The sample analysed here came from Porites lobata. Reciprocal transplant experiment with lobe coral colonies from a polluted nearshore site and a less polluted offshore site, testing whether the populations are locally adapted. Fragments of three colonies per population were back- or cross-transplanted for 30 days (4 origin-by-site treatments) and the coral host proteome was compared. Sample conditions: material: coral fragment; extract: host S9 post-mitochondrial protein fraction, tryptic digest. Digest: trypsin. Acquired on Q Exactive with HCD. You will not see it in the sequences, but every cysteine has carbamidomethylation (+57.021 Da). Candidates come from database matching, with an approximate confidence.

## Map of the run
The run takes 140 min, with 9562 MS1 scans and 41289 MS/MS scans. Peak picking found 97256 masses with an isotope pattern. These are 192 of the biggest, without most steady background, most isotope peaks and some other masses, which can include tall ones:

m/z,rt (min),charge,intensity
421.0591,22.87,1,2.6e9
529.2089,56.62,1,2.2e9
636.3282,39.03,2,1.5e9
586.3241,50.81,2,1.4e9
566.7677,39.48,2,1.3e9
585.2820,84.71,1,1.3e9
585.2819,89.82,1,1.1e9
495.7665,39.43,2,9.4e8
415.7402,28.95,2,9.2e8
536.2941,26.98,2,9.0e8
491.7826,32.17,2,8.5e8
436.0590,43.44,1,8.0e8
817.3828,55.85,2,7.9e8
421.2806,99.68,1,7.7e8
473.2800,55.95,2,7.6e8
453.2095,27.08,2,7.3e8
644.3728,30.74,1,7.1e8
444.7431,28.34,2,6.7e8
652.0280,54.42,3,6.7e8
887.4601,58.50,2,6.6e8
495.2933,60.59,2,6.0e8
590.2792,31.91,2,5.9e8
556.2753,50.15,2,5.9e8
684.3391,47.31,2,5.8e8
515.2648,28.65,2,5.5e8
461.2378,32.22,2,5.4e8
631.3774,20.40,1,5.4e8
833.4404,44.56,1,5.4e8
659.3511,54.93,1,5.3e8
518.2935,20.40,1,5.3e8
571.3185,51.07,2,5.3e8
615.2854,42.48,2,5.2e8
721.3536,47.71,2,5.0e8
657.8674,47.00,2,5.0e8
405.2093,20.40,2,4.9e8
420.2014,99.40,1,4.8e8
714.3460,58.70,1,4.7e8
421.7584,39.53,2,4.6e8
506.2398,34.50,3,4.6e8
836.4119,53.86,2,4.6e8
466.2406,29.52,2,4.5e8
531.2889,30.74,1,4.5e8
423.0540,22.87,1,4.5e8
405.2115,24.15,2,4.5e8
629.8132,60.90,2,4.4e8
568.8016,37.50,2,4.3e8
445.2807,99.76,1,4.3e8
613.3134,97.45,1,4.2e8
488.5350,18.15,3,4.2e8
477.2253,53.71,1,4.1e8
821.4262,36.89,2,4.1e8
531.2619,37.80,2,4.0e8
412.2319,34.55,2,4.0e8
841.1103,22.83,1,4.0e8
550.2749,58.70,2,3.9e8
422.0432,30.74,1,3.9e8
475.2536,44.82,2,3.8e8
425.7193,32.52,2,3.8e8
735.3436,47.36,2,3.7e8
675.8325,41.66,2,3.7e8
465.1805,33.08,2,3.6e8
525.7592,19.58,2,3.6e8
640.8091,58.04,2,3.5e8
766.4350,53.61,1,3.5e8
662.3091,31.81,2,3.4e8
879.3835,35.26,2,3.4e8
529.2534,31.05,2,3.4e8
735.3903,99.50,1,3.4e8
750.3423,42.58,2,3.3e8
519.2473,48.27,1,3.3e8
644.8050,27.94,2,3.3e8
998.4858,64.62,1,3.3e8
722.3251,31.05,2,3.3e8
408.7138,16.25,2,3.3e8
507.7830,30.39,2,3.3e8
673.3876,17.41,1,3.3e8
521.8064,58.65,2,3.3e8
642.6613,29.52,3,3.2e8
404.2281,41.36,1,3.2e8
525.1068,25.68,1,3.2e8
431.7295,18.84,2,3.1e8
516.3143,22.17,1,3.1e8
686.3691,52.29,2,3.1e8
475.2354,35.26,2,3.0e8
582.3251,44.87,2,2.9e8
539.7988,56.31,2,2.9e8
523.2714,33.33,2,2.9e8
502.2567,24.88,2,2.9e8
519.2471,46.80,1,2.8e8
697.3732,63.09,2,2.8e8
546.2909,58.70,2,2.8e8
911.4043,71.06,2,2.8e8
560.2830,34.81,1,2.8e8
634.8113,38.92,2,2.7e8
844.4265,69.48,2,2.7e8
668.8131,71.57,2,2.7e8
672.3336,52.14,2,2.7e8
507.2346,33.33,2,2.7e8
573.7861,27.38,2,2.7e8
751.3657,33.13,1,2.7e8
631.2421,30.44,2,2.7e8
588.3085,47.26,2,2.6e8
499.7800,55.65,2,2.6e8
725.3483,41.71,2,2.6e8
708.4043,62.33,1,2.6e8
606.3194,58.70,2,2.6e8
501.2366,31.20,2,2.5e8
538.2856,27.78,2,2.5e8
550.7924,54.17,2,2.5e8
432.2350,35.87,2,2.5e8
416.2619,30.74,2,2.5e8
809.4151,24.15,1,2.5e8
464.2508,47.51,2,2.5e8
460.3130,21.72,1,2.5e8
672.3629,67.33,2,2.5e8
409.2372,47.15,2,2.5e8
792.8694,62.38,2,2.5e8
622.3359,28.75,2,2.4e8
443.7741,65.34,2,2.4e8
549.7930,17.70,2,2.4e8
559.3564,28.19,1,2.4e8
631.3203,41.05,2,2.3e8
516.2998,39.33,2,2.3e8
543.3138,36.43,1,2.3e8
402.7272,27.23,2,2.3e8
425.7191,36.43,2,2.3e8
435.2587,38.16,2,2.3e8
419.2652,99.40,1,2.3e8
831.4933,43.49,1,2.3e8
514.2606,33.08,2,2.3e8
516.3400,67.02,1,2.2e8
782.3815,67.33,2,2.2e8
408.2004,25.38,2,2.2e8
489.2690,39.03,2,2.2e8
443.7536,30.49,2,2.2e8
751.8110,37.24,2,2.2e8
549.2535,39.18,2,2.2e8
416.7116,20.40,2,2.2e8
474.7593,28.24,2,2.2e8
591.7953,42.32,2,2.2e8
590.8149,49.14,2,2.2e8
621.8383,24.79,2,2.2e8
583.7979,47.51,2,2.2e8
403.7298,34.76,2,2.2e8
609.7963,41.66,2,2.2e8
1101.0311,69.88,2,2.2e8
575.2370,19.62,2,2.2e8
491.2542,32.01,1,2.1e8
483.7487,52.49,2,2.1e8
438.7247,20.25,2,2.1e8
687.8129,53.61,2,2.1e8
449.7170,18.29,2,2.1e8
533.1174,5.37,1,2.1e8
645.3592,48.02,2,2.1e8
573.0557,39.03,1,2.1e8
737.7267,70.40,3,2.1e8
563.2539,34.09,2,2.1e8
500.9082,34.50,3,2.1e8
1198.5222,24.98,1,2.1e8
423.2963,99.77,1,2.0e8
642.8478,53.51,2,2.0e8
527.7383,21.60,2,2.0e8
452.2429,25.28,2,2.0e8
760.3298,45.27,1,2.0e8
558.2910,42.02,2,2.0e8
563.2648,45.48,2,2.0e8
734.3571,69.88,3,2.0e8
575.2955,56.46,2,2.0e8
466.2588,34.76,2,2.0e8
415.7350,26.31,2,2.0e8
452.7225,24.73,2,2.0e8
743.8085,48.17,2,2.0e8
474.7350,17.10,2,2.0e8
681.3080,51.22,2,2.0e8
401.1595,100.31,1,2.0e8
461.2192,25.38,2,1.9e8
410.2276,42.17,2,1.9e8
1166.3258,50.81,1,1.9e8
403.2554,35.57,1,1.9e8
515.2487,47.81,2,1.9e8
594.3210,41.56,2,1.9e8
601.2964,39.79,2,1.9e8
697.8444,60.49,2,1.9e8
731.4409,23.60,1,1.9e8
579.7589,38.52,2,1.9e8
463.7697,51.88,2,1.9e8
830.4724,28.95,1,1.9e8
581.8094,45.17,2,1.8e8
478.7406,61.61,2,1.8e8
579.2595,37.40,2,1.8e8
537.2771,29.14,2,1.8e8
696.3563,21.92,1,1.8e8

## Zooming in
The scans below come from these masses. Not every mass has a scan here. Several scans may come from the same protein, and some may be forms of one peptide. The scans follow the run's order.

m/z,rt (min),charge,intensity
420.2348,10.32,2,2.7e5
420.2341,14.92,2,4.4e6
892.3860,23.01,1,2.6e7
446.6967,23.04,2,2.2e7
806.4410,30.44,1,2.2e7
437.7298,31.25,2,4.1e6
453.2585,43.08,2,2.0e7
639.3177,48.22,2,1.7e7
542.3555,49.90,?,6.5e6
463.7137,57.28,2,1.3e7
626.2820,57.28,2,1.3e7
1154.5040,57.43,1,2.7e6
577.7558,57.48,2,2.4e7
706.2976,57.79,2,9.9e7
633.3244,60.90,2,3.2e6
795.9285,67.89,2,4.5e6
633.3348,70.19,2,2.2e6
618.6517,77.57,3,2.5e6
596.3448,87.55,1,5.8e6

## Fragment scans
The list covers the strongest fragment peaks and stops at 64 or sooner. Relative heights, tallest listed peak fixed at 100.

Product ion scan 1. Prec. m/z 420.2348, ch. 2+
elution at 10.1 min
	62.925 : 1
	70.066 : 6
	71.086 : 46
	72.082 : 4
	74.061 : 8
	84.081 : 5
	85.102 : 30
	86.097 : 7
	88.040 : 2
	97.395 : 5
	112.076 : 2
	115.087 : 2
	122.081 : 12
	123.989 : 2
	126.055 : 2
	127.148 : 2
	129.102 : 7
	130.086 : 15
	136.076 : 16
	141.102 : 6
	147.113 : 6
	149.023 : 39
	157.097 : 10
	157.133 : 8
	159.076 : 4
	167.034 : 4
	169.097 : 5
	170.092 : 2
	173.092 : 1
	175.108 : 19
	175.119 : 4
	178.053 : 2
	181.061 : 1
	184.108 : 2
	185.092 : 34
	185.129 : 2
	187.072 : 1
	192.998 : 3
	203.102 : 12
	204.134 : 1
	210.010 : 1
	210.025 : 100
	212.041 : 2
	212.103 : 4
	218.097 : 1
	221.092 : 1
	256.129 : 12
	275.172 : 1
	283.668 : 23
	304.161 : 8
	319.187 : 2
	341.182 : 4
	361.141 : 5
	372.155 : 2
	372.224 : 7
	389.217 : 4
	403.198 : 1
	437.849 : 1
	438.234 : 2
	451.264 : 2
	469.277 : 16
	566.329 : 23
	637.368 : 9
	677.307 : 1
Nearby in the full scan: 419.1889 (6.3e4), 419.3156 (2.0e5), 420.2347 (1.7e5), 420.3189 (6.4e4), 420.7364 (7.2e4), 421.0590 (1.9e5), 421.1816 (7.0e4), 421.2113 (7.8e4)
Potential peptides: {"TTAPPPAGK": "99%"}
Protein: Uncharacterized protein (PLOB_00001912, A0ABN8Q3T8)
Fragment annotation:
y1 +K: 147.113
y2 +G: 204.134
y3 +A: 275.172
y4 +P: 372.224
y5 +P: 469.277
y6 +P: 566.329
y6++: 283.668
y7 +A: 637.368
y7++: 319.187
b2 +TT: 203.102
y1-H2O: 129.102
y1-NH3: 130.086
b2-H2O: 185.092
b3-H2O: 256.129
a1: 74.061
a2: 175.108
imm P: 70.066
imm K-NH3: 84.081

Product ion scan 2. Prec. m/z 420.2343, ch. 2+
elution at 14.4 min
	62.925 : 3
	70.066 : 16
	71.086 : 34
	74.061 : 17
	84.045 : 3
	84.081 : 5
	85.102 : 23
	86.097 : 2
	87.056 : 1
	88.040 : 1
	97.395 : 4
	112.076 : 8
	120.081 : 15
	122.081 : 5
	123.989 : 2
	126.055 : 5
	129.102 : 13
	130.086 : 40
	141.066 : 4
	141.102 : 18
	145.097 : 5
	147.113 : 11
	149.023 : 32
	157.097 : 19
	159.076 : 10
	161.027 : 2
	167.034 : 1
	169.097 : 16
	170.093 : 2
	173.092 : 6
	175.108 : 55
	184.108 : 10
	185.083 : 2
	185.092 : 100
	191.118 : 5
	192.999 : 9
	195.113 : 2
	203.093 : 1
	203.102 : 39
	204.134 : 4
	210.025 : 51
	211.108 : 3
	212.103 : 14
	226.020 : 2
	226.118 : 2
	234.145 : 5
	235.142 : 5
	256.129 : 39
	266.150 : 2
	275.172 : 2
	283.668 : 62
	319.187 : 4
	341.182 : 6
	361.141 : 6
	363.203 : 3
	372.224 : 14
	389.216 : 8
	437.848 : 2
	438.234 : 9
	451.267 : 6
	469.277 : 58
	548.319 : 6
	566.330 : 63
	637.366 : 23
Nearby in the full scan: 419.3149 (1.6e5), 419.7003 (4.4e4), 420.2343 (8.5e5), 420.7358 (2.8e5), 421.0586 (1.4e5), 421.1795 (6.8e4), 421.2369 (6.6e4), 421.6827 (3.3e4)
Same precursor as scan 1, but 4 min later. Shared peaks include that scan's y2, y3, y4, y5, y6, y6++, y7 and y7++.
Potential peptides: {"TTAPPPAGK": "99%"}
Protein: Uncharacterized protein (PLOB_00001912, A0ABN8Q3T8)
Fragment annotation:
y1 +K: 147.113
y2 +G: 204.134
y3 +A: 275.172
y4 +P: 372.224
y5 +P: 469.277
y5++: 235.142
y6 +P: 566.330
y6++: 283.668
y7 +A: 637.366
y7++: 319.187
b2 +TT: 203.102
y1-H2O: 129.102
y1-NH3: 130.086
b2-H2O: 185.092
b3-H2O: 256.129
a1: 74.061
a2: 175.108
int(AP-CO): 141.102
int(TA-CO): 145.097
int(AP): 169.097
int(TA): 173.092
int(PP): 195.113
int(PAG): 226.118
int(APP): 266.150
int(APPP): 363.203
imm P: 70.066
imm K-NH3: 84.081

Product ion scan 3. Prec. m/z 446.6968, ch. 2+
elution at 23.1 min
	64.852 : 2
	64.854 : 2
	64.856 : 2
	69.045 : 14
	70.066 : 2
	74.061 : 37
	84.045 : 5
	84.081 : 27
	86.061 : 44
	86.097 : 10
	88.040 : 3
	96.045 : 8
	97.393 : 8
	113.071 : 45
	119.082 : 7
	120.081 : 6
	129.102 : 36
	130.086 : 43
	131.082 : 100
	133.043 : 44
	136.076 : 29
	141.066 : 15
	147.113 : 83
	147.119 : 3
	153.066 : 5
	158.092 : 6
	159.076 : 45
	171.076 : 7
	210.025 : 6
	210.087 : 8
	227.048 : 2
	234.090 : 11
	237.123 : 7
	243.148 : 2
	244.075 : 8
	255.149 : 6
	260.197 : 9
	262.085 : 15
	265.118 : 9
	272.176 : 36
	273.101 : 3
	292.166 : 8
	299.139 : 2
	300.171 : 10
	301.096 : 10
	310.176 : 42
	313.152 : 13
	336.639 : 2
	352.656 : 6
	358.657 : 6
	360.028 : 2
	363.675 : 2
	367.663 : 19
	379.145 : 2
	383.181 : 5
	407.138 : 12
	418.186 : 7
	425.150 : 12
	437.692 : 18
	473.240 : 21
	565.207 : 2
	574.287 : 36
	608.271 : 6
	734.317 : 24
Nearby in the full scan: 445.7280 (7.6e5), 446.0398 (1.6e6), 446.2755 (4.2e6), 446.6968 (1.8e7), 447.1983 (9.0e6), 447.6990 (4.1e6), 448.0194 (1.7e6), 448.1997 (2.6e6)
Potential peptides: {"GTCTYYK": "98%"}
Protein: Uncharacterized protein (PLOB_00001912, A0ABN8Q3T8)
Fragment annotation:
y1 +K: 147.113
y2 +Y: 310.176
y3 +Y: 473.240
y4 +T: 574.287
y5 +C: 734.317
y5++: 367.663
y6++ +T: 418.186
b2 +GT: 159.076
y1-H2O: 129.102
y1-NH3: 130.086
y2-H2O: 292.166
y5-H2O++: 358.657
b2-H2O: 141.066
b3-H2O: 301.096
b5-H2O: 565.207
a2: 131.082
p-H2O++: 437.692
int(TC-CO): 234.090
int(TY-CO): 237.123
int(TC-H2O): 244.075
int(TC): 262.085
int(TY): 265.118
int(CTY-H2O): 407.138
int(CTY): 425.150
imm T: 74.061
imm K-NH3: 84.081
imm C(cam): 133.043
imm Y: 136.076

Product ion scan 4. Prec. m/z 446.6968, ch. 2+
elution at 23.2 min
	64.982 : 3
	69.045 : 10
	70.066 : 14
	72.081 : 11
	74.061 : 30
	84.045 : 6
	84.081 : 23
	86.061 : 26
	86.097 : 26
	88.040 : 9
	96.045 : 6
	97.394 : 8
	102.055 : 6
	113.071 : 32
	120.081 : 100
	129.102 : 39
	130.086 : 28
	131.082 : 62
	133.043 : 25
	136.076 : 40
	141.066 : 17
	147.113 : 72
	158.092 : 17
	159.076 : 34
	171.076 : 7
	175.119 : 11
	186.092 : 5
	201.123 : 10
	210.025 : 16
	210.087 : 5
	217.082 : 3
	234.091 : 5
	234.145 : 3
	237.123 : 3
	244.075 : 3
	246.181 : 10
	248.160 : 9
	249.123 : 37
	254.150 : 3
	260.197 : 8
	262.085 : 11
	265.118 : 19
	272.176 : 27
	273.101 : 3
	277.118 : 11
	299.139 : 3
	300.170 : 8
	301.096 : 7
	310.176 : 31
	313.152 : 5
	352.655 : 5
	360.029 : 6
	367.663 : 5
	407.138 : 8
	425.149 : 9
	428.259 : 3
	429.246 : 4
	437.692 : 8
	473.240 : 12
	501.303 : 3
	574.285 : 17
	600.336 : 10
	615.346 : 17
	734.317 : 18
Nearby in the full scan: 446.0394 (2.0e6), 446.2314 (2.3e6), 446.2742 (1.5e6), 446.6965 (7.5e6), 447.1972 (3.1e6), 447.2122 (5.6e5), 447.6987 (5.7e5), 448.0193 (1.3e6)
Same precursor as scan 3 and at about the same time. Shared peaks include that scan's b2, y1, y2, y3, y4, y5 and y5++.
Potential peptides: {"GTCTYYK": "90%"}
Protein: Uncharacterized protein (PLOB_00001912, A0ABN8Q3T8)
Fragment annotation:
y1 +K: 147.113
y2 +Y: 310.176
y3 +Y: 473.240
y4 +T: 574.285
y5 +C: 734.317
y5++: 367.663
b2 +GT: 159.076
y1-H2O: 129.102
y1-NH3: 130.086
b2-H2O: 141.066
b3-H2O: 301.096
a2: 131.082
p-H2O++: 437.692
int(CTY-H2O): 407.138
int(CTY): 425.149
imm T: 74.061
imm K-NH3: 84.081
imm C(cam): 133.043
imm Y: 136.076

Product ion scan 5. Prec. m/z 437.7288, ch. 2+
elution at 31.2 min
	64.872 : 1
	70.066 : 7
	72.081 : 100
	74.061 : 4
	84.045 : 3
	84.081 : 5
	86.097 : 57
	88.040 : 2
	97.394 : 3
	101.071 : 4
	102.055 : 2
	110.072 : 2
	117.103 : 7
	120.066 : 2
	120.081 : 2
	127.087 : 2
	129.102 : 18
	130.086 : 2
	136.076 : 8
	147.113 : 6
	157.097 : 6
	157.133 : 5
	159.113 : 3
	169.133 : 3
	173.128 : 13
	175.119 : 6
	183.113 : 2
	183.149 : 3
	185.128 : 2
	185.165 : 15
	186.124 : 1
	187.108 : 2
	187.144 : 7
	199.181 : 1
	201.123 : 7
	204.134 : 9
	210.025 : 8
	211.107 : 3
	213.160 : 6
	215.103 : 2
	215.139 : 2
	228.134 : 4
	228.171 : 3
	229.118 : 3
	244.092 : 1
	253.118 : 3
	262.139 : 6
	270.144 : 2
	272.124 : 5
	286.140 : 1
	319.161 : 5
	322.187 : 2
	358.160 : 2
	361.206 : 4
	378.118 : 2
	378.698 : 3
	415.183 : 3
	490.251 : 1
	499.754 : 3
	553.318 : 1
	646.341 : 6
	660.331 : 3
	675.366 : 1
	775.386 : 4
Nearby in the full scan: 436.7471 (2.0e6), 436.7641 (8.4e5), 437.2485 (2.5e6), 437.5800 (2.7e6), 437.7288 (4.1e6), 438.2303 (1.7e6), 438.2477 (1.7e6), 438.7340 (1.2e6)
Potential peptides: {"VGDIEVKD": "75%", "EVIDVDGK": "5%"}
Protein: Actin-related protein 2 (PLOB_00045793, A0ABN8N0P4), if the peptide is right
Fragment annotation under the best match:
y2 +KD: 262.139
y3 +V: 361.206
y4 +E: 490.251
y7 +GDI: 775.386
b2 +VG: 157.097
b3 +D: 272.124
a2: 129.102
int(DI-CO): 201.123
int(VK): 228.171
int(DI): 229.118
int(GDI): 286.140
int(DIE): 358.160
int(GDIE): 415.183
imm V: 72.081
imm E-H2O: 84.045
imm K-NH3: 84.081
imm L/I: 86.097
imm D: 88.040
imm E: 102.055

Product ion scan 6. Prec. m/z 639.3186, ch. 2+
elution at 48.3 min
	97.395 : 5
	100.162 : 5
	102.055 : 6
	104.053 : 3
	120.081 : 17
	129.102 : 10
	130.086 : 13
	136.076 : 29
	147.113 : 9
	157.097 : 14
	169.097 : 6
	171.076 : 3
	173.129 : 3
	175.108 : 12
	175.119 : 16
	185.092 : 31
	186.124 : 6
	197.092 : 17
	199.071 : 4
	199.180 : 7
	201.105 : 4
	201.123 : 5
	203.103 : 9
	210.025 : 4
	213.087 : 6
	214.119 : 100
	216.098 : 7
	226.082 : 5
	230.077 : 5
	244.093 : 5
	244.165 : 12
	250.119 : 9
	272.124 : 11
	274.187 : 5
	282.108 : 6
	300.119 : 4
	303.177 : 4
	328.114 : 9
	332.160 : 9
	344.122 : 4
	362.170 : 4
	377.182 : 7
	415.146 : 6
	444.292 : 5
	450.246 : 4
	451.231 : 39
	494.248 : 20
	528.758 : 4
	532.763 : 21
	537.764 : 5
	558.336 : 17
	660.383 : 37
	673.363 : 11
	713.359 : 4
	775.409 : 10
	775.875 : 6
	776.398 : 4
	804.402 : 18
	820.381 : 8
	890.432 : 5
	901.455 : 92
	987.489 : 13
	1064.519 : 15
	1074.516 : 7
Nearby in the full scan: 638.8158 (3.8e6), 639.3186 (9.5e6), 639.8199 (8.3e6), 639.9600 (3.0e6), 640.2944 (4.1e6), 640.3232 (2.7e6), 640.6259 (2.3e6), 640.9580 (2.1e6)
Potential peptides: {"VNYPMDNGIVR": "99%"}
Protein: Actin-related protein 2 (PLOB_00045793, A0ABN8N0P4)
Fragment annotation:
y1 +R: 175.119
y2 +V: 274.187
y4 +GI: 444.292
y5 +N: 558.336
y6 +D: 673.363
y7 +M: 804.402
y8 +P: 901.455
y8++: 451.231
y9 +Y: 1064.519
y9++: 532.763
b2 +VN: 214.119
b3 +Y: 377.182
b2-NH3: 197.092
a2: 186.124
int(DN): 230.077
imm M: 104.053
imm Y: 136.076

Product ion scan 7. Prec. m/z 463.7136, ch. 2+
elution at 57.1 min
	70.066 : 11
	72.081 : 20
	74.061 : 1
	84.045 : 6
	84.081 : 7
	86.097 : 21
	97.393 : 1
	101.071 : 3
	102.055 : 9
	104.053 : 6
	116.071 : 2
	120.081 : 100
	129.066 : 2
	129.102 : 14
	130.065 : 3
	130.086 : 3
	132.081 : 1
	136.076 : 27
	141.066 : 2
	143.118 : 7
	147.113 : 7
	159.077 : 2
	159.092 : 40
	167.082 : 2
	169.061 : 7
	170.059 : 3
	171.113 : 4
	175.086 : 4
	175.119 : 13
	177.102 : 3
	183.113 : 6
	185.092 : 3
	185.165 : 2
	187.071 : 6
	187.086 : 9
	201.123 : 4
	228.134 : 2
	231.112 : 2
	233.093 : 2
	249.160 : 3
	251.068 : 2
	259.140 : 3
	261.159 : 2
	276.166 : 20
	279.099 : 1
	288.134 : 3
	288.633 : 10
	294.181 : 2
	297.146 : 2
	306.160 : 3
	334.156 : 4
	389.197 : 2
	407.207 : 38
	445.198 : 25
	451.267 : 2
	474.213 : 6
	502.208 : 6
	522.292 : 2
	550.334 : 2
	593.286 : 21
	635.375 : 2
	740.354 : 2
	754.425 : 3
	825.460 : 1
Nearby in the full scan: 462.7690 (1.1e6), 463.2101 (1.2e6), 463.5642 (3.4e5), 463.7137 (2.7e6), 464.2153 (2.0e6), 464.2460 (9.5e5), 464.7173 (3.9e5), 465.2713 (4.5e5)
Potential peptides: {"EGFWMTR": "99%"}
Protein: Actin-related protein 2 (PLOB_00045793, A0ABN8N0P4)
Fragment annotation:
y1 +R: 175.119
y2 +T: 276.166
y3 +M: 407.207
y4 +W: 593.286
y4++: 297.146
y5 +F: 740.354
b2 +EG: 187.071
y2-NH3: 259.140
y3-H2O: 389.197
y4-NH3++: 288.633
b2-H2O: 169.061
b4-H2O: 502.208
a1: 102.055
a2: 159.077
int(MT): 233.093
int(FW-CO): 306.160
int(FW): 334.156
imm T: 74.061
imm E-H2O: 84.045
imm M: 104.053
imm F: 120.081
imm W: 159.092

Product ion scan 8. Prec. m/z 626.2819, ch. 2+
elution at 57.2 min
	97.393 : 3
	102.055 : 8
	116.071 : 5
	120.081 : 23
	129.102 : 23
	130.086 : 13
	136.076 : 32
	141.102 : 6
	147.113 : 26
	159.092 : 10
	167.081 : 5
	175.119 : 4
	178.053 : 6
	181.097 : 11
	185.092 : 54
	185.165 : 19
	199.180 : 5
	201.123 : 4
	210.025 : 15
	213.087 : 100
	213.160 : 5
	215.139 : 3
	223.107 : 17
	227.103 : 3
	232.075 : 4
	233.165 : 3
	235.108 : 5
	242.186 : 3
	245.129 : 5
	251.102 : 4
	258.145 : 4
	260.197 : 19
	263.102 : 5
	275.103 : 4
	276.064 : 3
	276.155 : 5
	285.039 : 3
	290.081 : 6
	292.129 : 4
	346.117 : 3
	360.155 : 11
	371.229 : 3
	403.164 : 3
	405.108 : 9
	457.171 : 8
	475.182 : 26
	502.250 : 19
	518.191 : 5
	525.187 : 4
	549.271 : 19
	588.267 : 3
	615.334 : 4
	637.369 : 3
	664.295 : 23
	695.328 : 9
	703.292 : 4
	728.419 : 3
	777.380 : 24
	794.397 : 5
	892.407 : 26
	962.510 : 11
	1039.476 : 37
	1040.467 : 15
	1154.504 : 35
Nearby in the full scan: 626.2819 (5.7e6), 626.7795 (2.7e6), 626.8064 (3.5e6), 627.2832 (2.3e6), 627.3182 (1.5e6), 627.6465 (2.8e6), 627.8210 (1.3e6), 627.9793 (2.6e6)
Potential peptides: {"PDFDIDCELK": "99%"}
Protein: Uncharacterized protein (PLOB_00001912, A0ABN8Q3T8)
Fragment annotation:
y1 +K: 147.113
y2 +L: 260.197
y4 +CE: 549.271
y5 +D: 664.295
y6 +I: 777.380
y7 +D: 892.407
y8 +F: 1039.476
y9 +D: 1154.504
b2 +PD: 213.087
b3 +F: 360.155
b4 +D: 475.182
b5 +I: 588.267
b6 +D: 703.292
y1-H2O: 129.102
y1-NH3: 130.086
y2-H2O: 242.186
y3-H2O: 371.229
b4-H2O: 457.171
a2: 185.092
int(DF-CO): 235.108
int(DF): 263.102
int(DC): 276.064
int(CE): 290.081
int(CEL): 403.164
int(DCE): 405.108
int(IDCE): 518.191
imm E: 102.055
imm F: 120.081

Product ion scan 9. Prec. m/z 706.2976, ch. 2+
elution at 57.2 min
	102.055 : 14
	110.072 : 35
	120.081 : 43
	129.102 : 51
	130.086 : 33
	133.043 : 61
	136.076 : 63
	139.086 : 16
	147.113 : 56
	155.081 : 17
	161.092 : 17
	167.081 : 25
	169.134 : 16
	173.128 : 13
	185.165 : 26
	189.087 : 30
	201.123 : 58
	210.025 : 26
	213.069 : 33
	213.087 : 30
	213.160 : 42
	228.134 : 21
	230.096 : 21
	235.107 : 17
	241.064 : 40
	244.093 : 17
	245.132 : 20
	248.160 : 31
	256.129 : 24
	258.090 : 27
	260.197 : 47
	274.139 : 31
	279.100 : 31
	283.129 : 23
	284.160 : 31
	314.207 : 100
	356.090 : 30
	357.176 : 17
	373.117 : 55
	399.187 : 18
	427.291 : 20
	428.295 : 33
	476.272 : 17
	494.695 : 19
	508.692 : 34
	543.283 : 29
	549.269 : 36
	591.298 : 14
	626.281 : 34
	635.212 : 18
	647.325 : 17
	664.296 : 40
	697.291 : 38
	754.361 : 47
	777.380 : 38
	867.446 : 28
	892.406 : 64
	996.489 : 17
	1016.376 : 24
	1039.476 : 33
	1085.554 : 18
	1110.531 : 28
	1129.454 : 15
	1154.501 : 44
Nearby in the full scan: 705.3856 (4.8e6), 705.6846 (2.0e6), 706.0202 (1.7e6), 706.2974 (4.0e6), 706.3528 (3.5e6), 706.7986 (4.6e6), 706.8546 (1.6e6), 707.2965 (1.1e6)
Against scan 8, the neutral mass is about 160.03 Da heavier. Shared peaks include that scan's y1, y2, y4, y5, y6, y7, y8 and y9. Shifted by that mass: that scan's b2 to 373.117 (b3 here), b4 to 635.212 (b5 here).
Potential peptides: {"CPDFDIDCELK": "99%"}
Protein: Uncharacterized protein (PLOB_00001912, A0ABN8Q3T8)
Fragment annotation:
y1 +K: 147.113
y2 +L: 260.197
y4 +CE: 549.269
y5 +D: 664.296
y6 +I: 777.380
y7 +D: 892.406
y8 +F: 1039.476
y9 +D: 1154.501
y10++ +P: 626.281
b2 +CP: 258.090
b3 +D: 373.117
b5 +FD: 635.212
y1-H2O: 129.102
y1-NH3: 130.086
a1: 133.043
a2: 230.096
p-H2O++: 697.291
imm E: 102.055
imm F: 120.081

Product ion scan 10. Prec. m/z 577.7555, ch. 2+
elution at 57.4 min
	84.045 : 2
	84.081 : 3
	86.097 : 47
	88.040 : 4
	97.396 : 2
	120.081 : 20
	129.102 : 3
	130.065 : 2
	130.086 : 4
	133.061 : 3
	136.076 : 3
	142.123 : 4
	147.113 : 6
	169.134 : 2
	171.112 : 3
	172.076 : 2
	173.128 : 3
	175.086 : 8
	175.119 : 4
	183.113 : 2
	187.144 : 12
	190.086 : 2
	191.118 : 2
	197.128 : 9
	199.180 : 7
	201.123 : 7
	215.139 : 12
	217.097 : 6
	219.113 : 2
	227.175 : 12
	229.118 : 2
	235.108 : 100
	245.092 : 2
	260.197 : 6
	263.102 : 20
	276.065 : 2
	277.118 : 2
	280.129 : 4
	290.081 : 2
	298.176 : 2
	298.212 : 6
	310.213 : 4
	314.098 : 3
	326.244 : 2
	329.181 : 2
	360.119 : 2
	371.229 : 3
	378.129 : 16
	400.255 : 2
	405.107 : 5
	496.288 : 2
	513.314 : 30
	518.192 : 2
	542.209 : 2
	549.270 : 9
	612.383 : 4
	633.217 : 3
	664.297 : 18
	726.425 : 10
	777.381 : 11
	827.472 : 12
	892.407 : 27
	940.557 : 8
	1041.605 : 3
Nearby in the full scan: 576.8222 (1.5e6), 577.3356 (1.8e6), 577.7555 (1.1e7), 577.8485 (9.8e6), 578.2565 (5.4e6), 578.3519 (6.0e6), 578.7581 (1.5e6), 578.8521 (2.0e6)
Relative to scan 8, the neutral mass is about 97.05 Da lighter. Shared peaks include scan 8's y1, y2, y4, y5, y6 and y7. Moved by the same mass: that scan's b3 to 263.102 (b2 here), b4 to 378.129 (b3 here).
Potential peptides: {"DFDIDCELK": "99%"}
Protein: Uncharacterized protein (PLOB_00001912, A0ABN8Q3T8)
Fragment annotation:
y1 +K: 147.113
y2 +L: 260.197
y4 +CE: 549.270
y5 +D: 664.297
y6 +I: 777.381
y7 +D: 892.407
b2 +DF: 263.102
b3 +D: 378.129
y1-H2O: 129.102
y1-NH3: 130.086
y3-H2O: 371.229
b2-H2O: 245.092
b3-H2O: 360.119
a1: 88.040
a2: 235.108
int(DI-CO): 201.123
int(DI): 229.118
int(DC): 276.065
int(CE): 290.081
int(DCE): 405.107
int(IDCE): 518.192
imm E-H2O: 84.045
imm K-NH3: 84.081
imm L/I: 86.097
imm F: 120.081

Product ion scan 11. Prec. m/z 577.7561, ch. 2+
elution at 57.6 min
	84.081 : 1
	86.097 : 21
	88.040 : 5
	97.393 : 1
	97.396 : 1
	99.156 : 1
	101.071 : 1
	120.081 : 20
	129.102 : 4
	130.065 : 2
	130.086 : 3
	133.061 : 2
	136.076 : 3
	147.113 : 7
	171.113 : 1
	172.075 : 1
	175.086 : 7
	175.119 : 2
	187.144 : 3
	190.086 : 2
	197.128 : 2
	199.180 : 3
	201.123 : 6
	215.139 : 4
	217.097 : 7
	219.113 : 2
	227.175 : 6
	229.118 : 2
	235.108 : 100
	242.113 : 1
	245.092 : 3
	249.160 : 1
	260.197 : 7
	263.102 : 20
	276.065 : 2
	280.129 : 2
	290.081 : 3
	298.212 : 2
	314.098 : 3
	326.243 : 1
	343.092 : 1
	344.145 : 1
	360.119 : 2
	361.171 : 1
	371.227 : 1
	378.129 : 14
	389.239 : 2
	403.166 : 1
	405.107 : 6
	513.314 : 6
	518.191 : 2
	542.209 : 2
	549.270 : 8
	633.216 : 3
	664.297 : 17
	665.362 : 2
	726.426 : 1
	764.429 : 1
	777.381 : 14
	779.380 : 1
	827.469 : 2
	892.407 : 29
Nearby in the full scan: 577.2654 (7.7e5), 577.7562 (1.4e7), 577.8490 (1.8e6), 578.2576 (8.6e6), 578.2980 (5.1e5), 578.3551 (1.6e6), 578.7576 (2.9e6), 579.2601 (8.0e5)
Same precursor as scan 10 and at about the same time. Recurring here: scan 10's b2, b3, y1, y2, y4, y5, y6 and y7.
Potential peptides: {"DFDIDCELK": "99%"}
Protein: Uncharacterized protein (PLOB_00001912, A0ABN8Q3T8)
Fragment annotation:
y1 +K: 147.113
y2 +L: 260.197
y3 +E: 389.239
y4 +C: 549.270
y5 +D: 664.297
y6 +I: 777.381
y7 +D: 892.407
b2 +DF: 263.102
b3 +D: 378.129
y1-H2O: 129.102
y1-NH3: 130.086
y3-H2O: 371.227
b2-H2O: 245.092
b3-H2O: 360.119
a1: 88.040
a2: 235.108
int(DI-CO): 201.123
int(DI): 229.118
int(DC): 276.065
int(CE): 290.081
int(DID): 344.145
int(CEL): 403.166
int(DCE): 405.107
int(IDCE): 518.191
imm K-NH3: 84.081
imm L/I: 86.097
imm F: 120.081

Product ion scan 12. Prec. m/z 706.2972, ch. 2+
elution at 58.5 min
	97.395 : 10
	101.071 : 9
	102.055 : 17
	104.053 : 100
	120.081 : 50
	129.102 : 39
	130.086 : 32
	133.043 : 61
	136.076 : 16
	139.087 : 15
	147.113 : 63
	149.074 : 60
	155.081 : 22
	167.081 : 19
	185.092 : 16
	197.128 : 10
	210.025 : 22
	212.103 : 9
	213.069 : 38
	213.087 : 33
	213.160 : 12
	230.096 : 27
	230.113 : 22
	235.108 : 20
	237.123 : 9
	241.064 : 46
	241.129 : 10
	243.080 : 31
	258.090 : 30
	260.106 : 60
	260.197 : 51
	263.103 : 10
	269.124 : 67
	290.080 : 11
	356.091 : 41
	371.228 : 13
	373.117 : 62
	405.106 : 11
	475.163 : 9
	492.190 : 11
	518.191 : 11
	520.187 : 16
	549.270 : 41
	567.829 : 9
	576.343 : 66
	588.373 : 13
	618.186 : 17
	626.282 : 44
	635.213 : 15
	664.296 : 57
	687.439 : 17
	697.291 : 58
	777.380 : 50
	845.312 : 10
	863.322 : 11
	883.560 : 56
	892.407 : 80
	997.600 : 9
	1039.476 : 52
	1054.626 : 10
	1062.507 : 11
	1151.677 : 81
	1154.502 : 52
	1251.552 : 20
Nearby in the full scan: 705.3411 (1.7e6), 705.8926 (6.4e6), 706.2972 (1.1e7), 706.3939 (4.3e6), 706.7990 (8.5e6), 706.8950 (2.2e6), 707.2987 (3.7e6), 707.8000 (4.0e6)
The same precursor as scan 9. Recurring here: scan 9's y2, y4, y5, y6, y7, y8, y9 and y10++.
Potential peptides: {"CPDFDIDCELK": "99%"}
Protein: Uncharacterized protein (PLOB_00001912, A0ABN8Q3T8)
Fragment annotation:
y1 +K: 147.113
y2 +L: 260.197
y4 +CE: 549.270
y5 +D: 664.296
y6 +I: 777.380
y7 +D: 892.407
y8 +F: 1039.476
y9 +D: 1154.502
y10 +P: 1251.552
y10++: 626.282
b2 +CP: 258.090
b3 +D: 373.117
b4 +F: 520.187
b5 +D: 635.213
b7 +ID: 863.322
y1-H2O: 129.102
y1-NH3: 130.086
y3-H2O: 371.228
b7-H2O: 845.312
a1: 133.043
a2: 230.096
a4: 492.190
p-H2O++: 697.291
int(PD-CO): 185.092
int(PD): 213.087
int(DF-CO): 235.108
int(DF): 263.103
int(CE): 290.080
int(DCE): 405.106
int(IDCE): 518.191
imm E: 102.055
imm F: 120.081

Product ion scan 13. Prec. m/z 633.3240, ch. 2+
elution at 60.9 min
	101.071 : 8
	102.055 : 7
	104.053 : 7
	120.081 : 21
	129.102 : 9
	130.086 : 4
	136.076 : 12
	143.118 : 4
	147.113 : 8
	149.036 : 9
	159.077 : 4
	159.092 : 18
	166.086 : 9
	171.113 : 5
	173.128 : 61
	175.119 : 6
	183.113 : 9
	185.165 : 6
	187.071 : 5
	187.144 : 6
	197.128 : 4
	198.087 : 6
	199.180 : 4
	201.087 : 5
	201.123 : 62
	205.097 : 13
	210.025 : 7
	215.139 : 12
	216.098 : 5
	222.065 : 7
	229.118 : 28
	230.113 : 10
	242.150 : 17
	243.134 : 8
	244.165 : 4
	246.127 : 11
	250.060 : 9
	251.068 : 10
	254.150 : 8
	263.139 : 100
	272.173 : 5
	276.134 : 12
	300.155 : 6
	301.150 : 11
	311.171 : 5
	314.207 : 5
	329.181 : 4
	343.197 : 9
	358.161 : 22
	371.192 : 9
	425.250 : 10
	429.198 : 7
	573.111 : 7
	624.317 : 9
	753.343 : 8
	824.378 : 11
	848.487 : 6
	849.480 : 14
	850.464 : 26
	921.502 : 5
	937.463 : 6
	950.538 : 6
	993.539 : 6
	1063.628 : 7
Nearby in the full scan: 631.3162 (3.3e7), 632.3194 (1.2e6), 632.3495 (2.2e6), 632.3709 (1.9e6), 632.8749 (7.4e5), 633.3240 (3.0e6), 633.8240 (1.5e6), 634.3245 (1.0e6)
Potential peptides: {"QSILASFENEK": "85%"}
Protein: JmjC domain-containing protein (PLOB_00011516, A0ABN8QVD2)
Fragment annotation:
y1 +K: 147.113
y6: 753.343
y7 +A: 824.378
y8 +L: 937.463
b2 +QS: 216.098
b3 +I: 329.181
y1-H2O: 129.102
y1-NH3: 130.086
b2-H2O: 198.087
b3-H2O: 311.171
a1: 101.071
p-H2O++: 624.317
imm E: 102.055
imm F: 120.081

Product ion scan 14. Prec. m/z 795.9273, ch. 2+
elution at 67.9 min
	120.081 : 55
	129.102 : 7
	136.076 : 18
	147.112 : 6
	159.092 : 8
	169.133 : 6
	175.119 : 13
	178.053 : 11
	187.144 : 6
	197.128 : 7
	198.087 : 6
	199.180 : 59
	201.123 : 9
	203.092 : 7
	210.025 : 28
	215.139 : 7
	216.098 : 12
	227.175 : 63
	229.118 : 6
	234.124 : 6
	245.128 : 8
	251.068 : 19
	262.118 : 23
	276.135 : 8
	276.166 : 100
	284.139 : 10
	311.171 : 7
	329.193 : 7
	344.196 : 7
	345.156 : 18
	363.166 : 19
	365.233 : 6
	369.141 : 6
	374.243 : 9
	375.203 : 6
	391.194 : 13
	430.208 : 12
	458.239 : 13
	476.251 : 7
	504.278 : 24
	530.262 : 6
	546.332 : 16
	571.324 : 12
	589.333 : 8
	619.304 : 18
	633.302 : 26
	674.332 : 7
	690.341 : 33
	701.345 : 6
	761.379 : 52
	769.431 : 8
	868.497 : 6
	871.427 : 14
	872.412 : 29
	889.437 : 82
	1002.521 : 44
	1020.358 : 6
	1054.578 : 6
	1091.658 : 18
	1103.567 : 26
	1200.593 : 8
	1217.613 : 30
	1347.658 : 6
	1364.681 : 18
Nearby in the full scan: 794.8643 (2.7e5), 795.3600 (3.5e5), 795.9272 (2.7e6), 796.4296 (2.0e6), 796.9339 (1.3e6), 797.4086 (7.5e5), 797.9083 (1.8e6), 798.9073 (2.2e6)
Potential peptides: {"LLFNTIQAADIDTR": "99%"}
Protein: Actin-related protein 2 (PLOB_00045793, A0ABN8N0P4)
Fragment annotation:
y1 +R: 175.119
y2 +T: 276.166
y3 +D: 391.194
y4 +I: 504.278
y5 +D: 619.304
y6 +A: 690.341
y7 +A: 761.379
y8 +Q: 889.437
y9 +I: 1002.521
y10 +T: 1103.567
y11 +N: 1217.613
y12 +F: 1364.681
b2 +LL: 227.175
b3 +F: 374.243
b5 +NT: 589.333
y8-H2O: 871.427
y8-NH3: 872.412
y11-NH3: 1200.593
y12-NH3: 1347.658
y12-NH3++: 674.332
b5-H2O: 571.324
a2: 199.180
int(TI-CO): 187.144
int(TI-H2O): 197.128
int(NT-H2O): 198.087
int(DI-CO): 201.123
int(TI): 215.139
int(NT): 216.098
int(DI): 229.118
int(FN-CO): 234.124
int(FN): 262.118
int(FNT-H2O): 345.156
int(FNT): 363.166
int(LFN): 375.203
int(LFNT): 476.251
imm F: 120.081

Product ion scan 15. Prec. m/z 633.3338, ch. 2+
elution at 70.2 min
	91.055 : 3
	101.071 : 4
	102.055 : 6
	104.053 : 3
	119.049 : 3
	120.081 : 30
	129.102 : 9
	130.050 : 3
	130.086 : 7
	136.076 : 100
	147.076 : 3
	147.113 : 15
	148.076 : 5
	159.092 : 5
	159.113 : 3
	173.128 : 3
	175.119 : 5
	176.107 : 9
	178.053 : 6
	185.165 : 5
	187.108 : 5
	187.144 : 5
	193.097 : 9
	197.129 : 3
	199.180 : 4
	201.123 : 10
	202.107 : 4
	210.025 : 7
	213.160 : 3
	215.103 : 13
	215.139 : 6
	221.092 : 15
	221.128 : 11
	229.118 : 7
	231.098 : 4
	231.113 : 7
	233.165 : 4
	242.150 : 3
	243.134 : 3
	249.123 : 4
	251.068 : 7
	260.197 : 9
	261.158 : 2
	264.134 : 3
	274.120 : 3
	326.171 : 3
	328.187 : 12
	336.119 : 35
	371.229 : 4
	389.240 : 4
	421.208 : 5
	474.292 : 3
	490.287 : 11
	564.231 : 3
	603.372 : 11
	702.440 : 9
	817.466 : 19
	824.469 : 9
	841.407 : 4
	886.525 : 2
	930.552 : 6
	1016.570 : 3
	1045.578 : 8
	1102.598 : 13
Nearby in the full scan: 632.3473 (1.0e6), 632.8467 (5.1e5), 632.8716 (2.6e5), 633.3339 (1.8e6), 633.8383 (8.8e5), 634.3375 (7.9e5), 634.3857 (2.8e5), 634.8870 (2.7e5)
Potential peptides: {"YGDLDVLTELK": "99%"}
Protein: JmjC domain-containing protein (PLOB_00011516, A0ABN8QVD2)
Fragment annotation:
y1 +K: 147.113
y2 +L: 260.197
y3 +E: 389.240
y4 +T: 490.287
y5 +L: 603.372
y6 +V: 702.440
y7 +D: 817.466
y8 +L: 930.552
y9 +D: 1045.578
y10 +G: 1102.598
b2 +YG: 221.092
b3 +D: 336.119
b5 +LD: 564.231
y1-H2O: 129.102
y1-NH3: 130.086
y3-H2O: 371.229
a2: 193.097
int(VL-CO): 185.165
int(DV-CO): 187.108
int(LT-CO): 187.144
int(LT-H2O): 197.129
int(DL-CO): 201.123
int(VL): 213.160
int(DV): 215.103
int(LT): 215.139
int(DL): 229.118
int(TE): 231.098
int(EL): 243.134
int(LDV): 328.187
imm E: 102.055
imm Y: 136.076

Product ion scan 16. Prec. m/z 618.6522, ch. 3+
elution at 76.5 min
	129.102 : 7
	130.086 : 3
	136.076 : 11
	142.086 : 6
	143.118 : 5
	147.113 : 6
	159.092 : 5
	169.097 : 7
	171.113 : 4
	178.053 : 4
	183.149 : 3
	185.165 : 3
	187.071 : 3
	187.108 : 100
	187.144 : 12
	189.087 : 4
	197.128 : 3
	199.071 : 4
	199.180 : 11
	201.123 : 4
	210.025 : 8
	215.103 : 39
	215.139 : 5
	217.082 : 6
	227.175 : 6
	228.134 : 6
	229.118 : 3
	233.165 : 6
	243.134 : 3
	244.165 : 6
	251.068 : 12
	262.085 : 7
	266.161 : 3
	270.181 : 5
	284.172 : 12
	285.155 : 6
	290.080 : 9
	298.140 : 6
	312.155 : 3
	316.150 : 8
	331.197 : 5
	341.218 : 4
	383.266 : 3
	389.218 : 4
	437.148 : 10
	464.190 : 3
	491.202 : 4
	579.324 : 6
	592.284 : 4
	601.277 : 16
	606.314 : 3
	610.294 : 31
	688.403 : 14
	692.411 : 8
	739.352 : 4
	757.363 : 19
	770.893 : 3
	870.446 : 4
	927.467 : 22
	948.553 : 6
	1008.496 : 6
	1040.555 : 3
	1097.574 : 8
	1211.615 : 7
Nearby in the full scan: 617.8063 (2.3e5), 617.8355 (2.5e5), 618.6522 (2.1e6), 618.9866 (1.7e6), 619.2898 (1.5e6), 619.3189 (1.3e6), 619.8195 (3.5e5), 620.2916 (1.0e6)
Potential peptides: {"DVVDTINGLGIFPNDHK": "99%"}
Protein: Uncharacterized protein (PLOB_00046126, A0ABN8PNG1)
Fragment annotation:
y1 +K: 147.113
y2 +H: 284.172
y5 +PND: 610.294
y7 +IF: 870.446
y9 +LG: 1040.555
y11 +NG: 1211.615
y11++: 606.314
y14++ +DTI: 770.893
b2 +DV: 215.103
b7: 757.363
b9 +GL: 927.467
b11 +GI: 1097.574
y1-H2O: 129.102
y1-NH3: 130.086
y2-H2O: 266.161
y5-H2O: 592.284
b7-H2O: 739.352
a2: 187.108
int(GL-CO): 143.118
int(GL): 171.113
int(TI-CO): 187.144
int(DT-CO): 189.087
int(TI-H2O): 197.128
int(DT-H2O): 199.071
int(TI): 215.139
int(DT): 217.082
int(IN): 228.134
int(ING): 285.155
int(VDT-H2O): 298.140
int(VDT): 316.150
int(GLGI): 341.218
int(PNDH): 464.190
Another precursor seems to contribute: CEFLPFLSPK [z=2] - y2 244.165, b2 290.080, y3 331.197, b3 437.148, y6 688.403, y8 948.553

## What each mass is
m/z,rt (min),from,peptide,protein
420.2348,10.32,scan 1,TTAPPPAGK,Uncharacterized protein (A0ABN8Q3T8)
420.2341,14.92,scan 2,TTAPPPAGK,Uncharacterized protein (A0ABN8Q3T8)
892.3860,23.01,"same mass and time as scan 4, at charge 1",GTCTYYK,Uncharacterized protein (A0ABN8Q3T8)
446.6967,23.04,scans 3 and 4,GTCTYYK,Uncharacterized protein (A0ABN8Q3T8)
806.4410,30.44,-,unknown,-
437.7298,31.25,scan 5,VGDIEVKD (uncertain),"Actin-related protein 2 (A0ABN8N0P4), if the peptide is right"
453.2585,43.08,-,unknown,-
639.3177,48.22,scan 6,VNYPMDNGIVR,Actin-related protein 2 (A0ABN8N0P4)
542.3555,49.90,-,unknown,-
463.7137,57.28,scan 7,EGFWMTR,Actin-related protein 2 (A0ABN8N0P4)
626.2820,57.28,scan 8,PDFDIDCELK,Uncharacterized protein (A0ABN8Q3T8)
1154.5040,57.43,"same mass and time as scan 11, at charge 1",DFDIDCELK,Uncharacterized protein (A0ABN8Q3T8)
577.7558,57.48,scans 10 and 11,DFDIDCELK,Uncharacterized protein (A0ABN8Q3T8)
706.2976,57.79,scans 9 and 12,CPDFDIDCELK,Uncharacterized protein (A0ABN8Q3T8)
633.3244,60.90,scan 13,QSILASFENEK,JmjC domain-containing protein (A0ABN8QVD2)
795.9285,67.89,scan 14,LLFNTIQAADIDTR,Actin-related protein 2 (A0ABN8N0P4)
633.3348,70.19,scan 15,YGDLDVLTELK,JmjC domain-containing protein (A0ABN8QVD2)
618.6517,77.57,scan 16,DVVDTINGLGIFPNDHK,Uncharacterized protein (A0ABN8PNG1)
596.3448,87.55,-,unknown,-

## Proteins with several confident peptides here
- Scans 1, 2, 3, 4, 8, 9, 10, 11 and 12: 5 peptides of Uncharacterized protein (PLOB_00001912, A0ABN8Q3T8). These scans cover residues 294-302, 308-314 and 324-334 of its 343 residues.
- Scans 6, 7 and 14: 3 peptides of Actin-related protein 2 (PLOB_00045793, A0ABN8N0P4). These scans cover residues 70-80, 281-294 and 369-375 of its 394 residues. Scan 5 may belong here too.
- Scans 13 and 15: 2 peptides of JmjC domain-containing protein (PLOB_00011516, A0ABN8QVD2). These scans cover residues 123-133 and 353-363 of its 469 residues.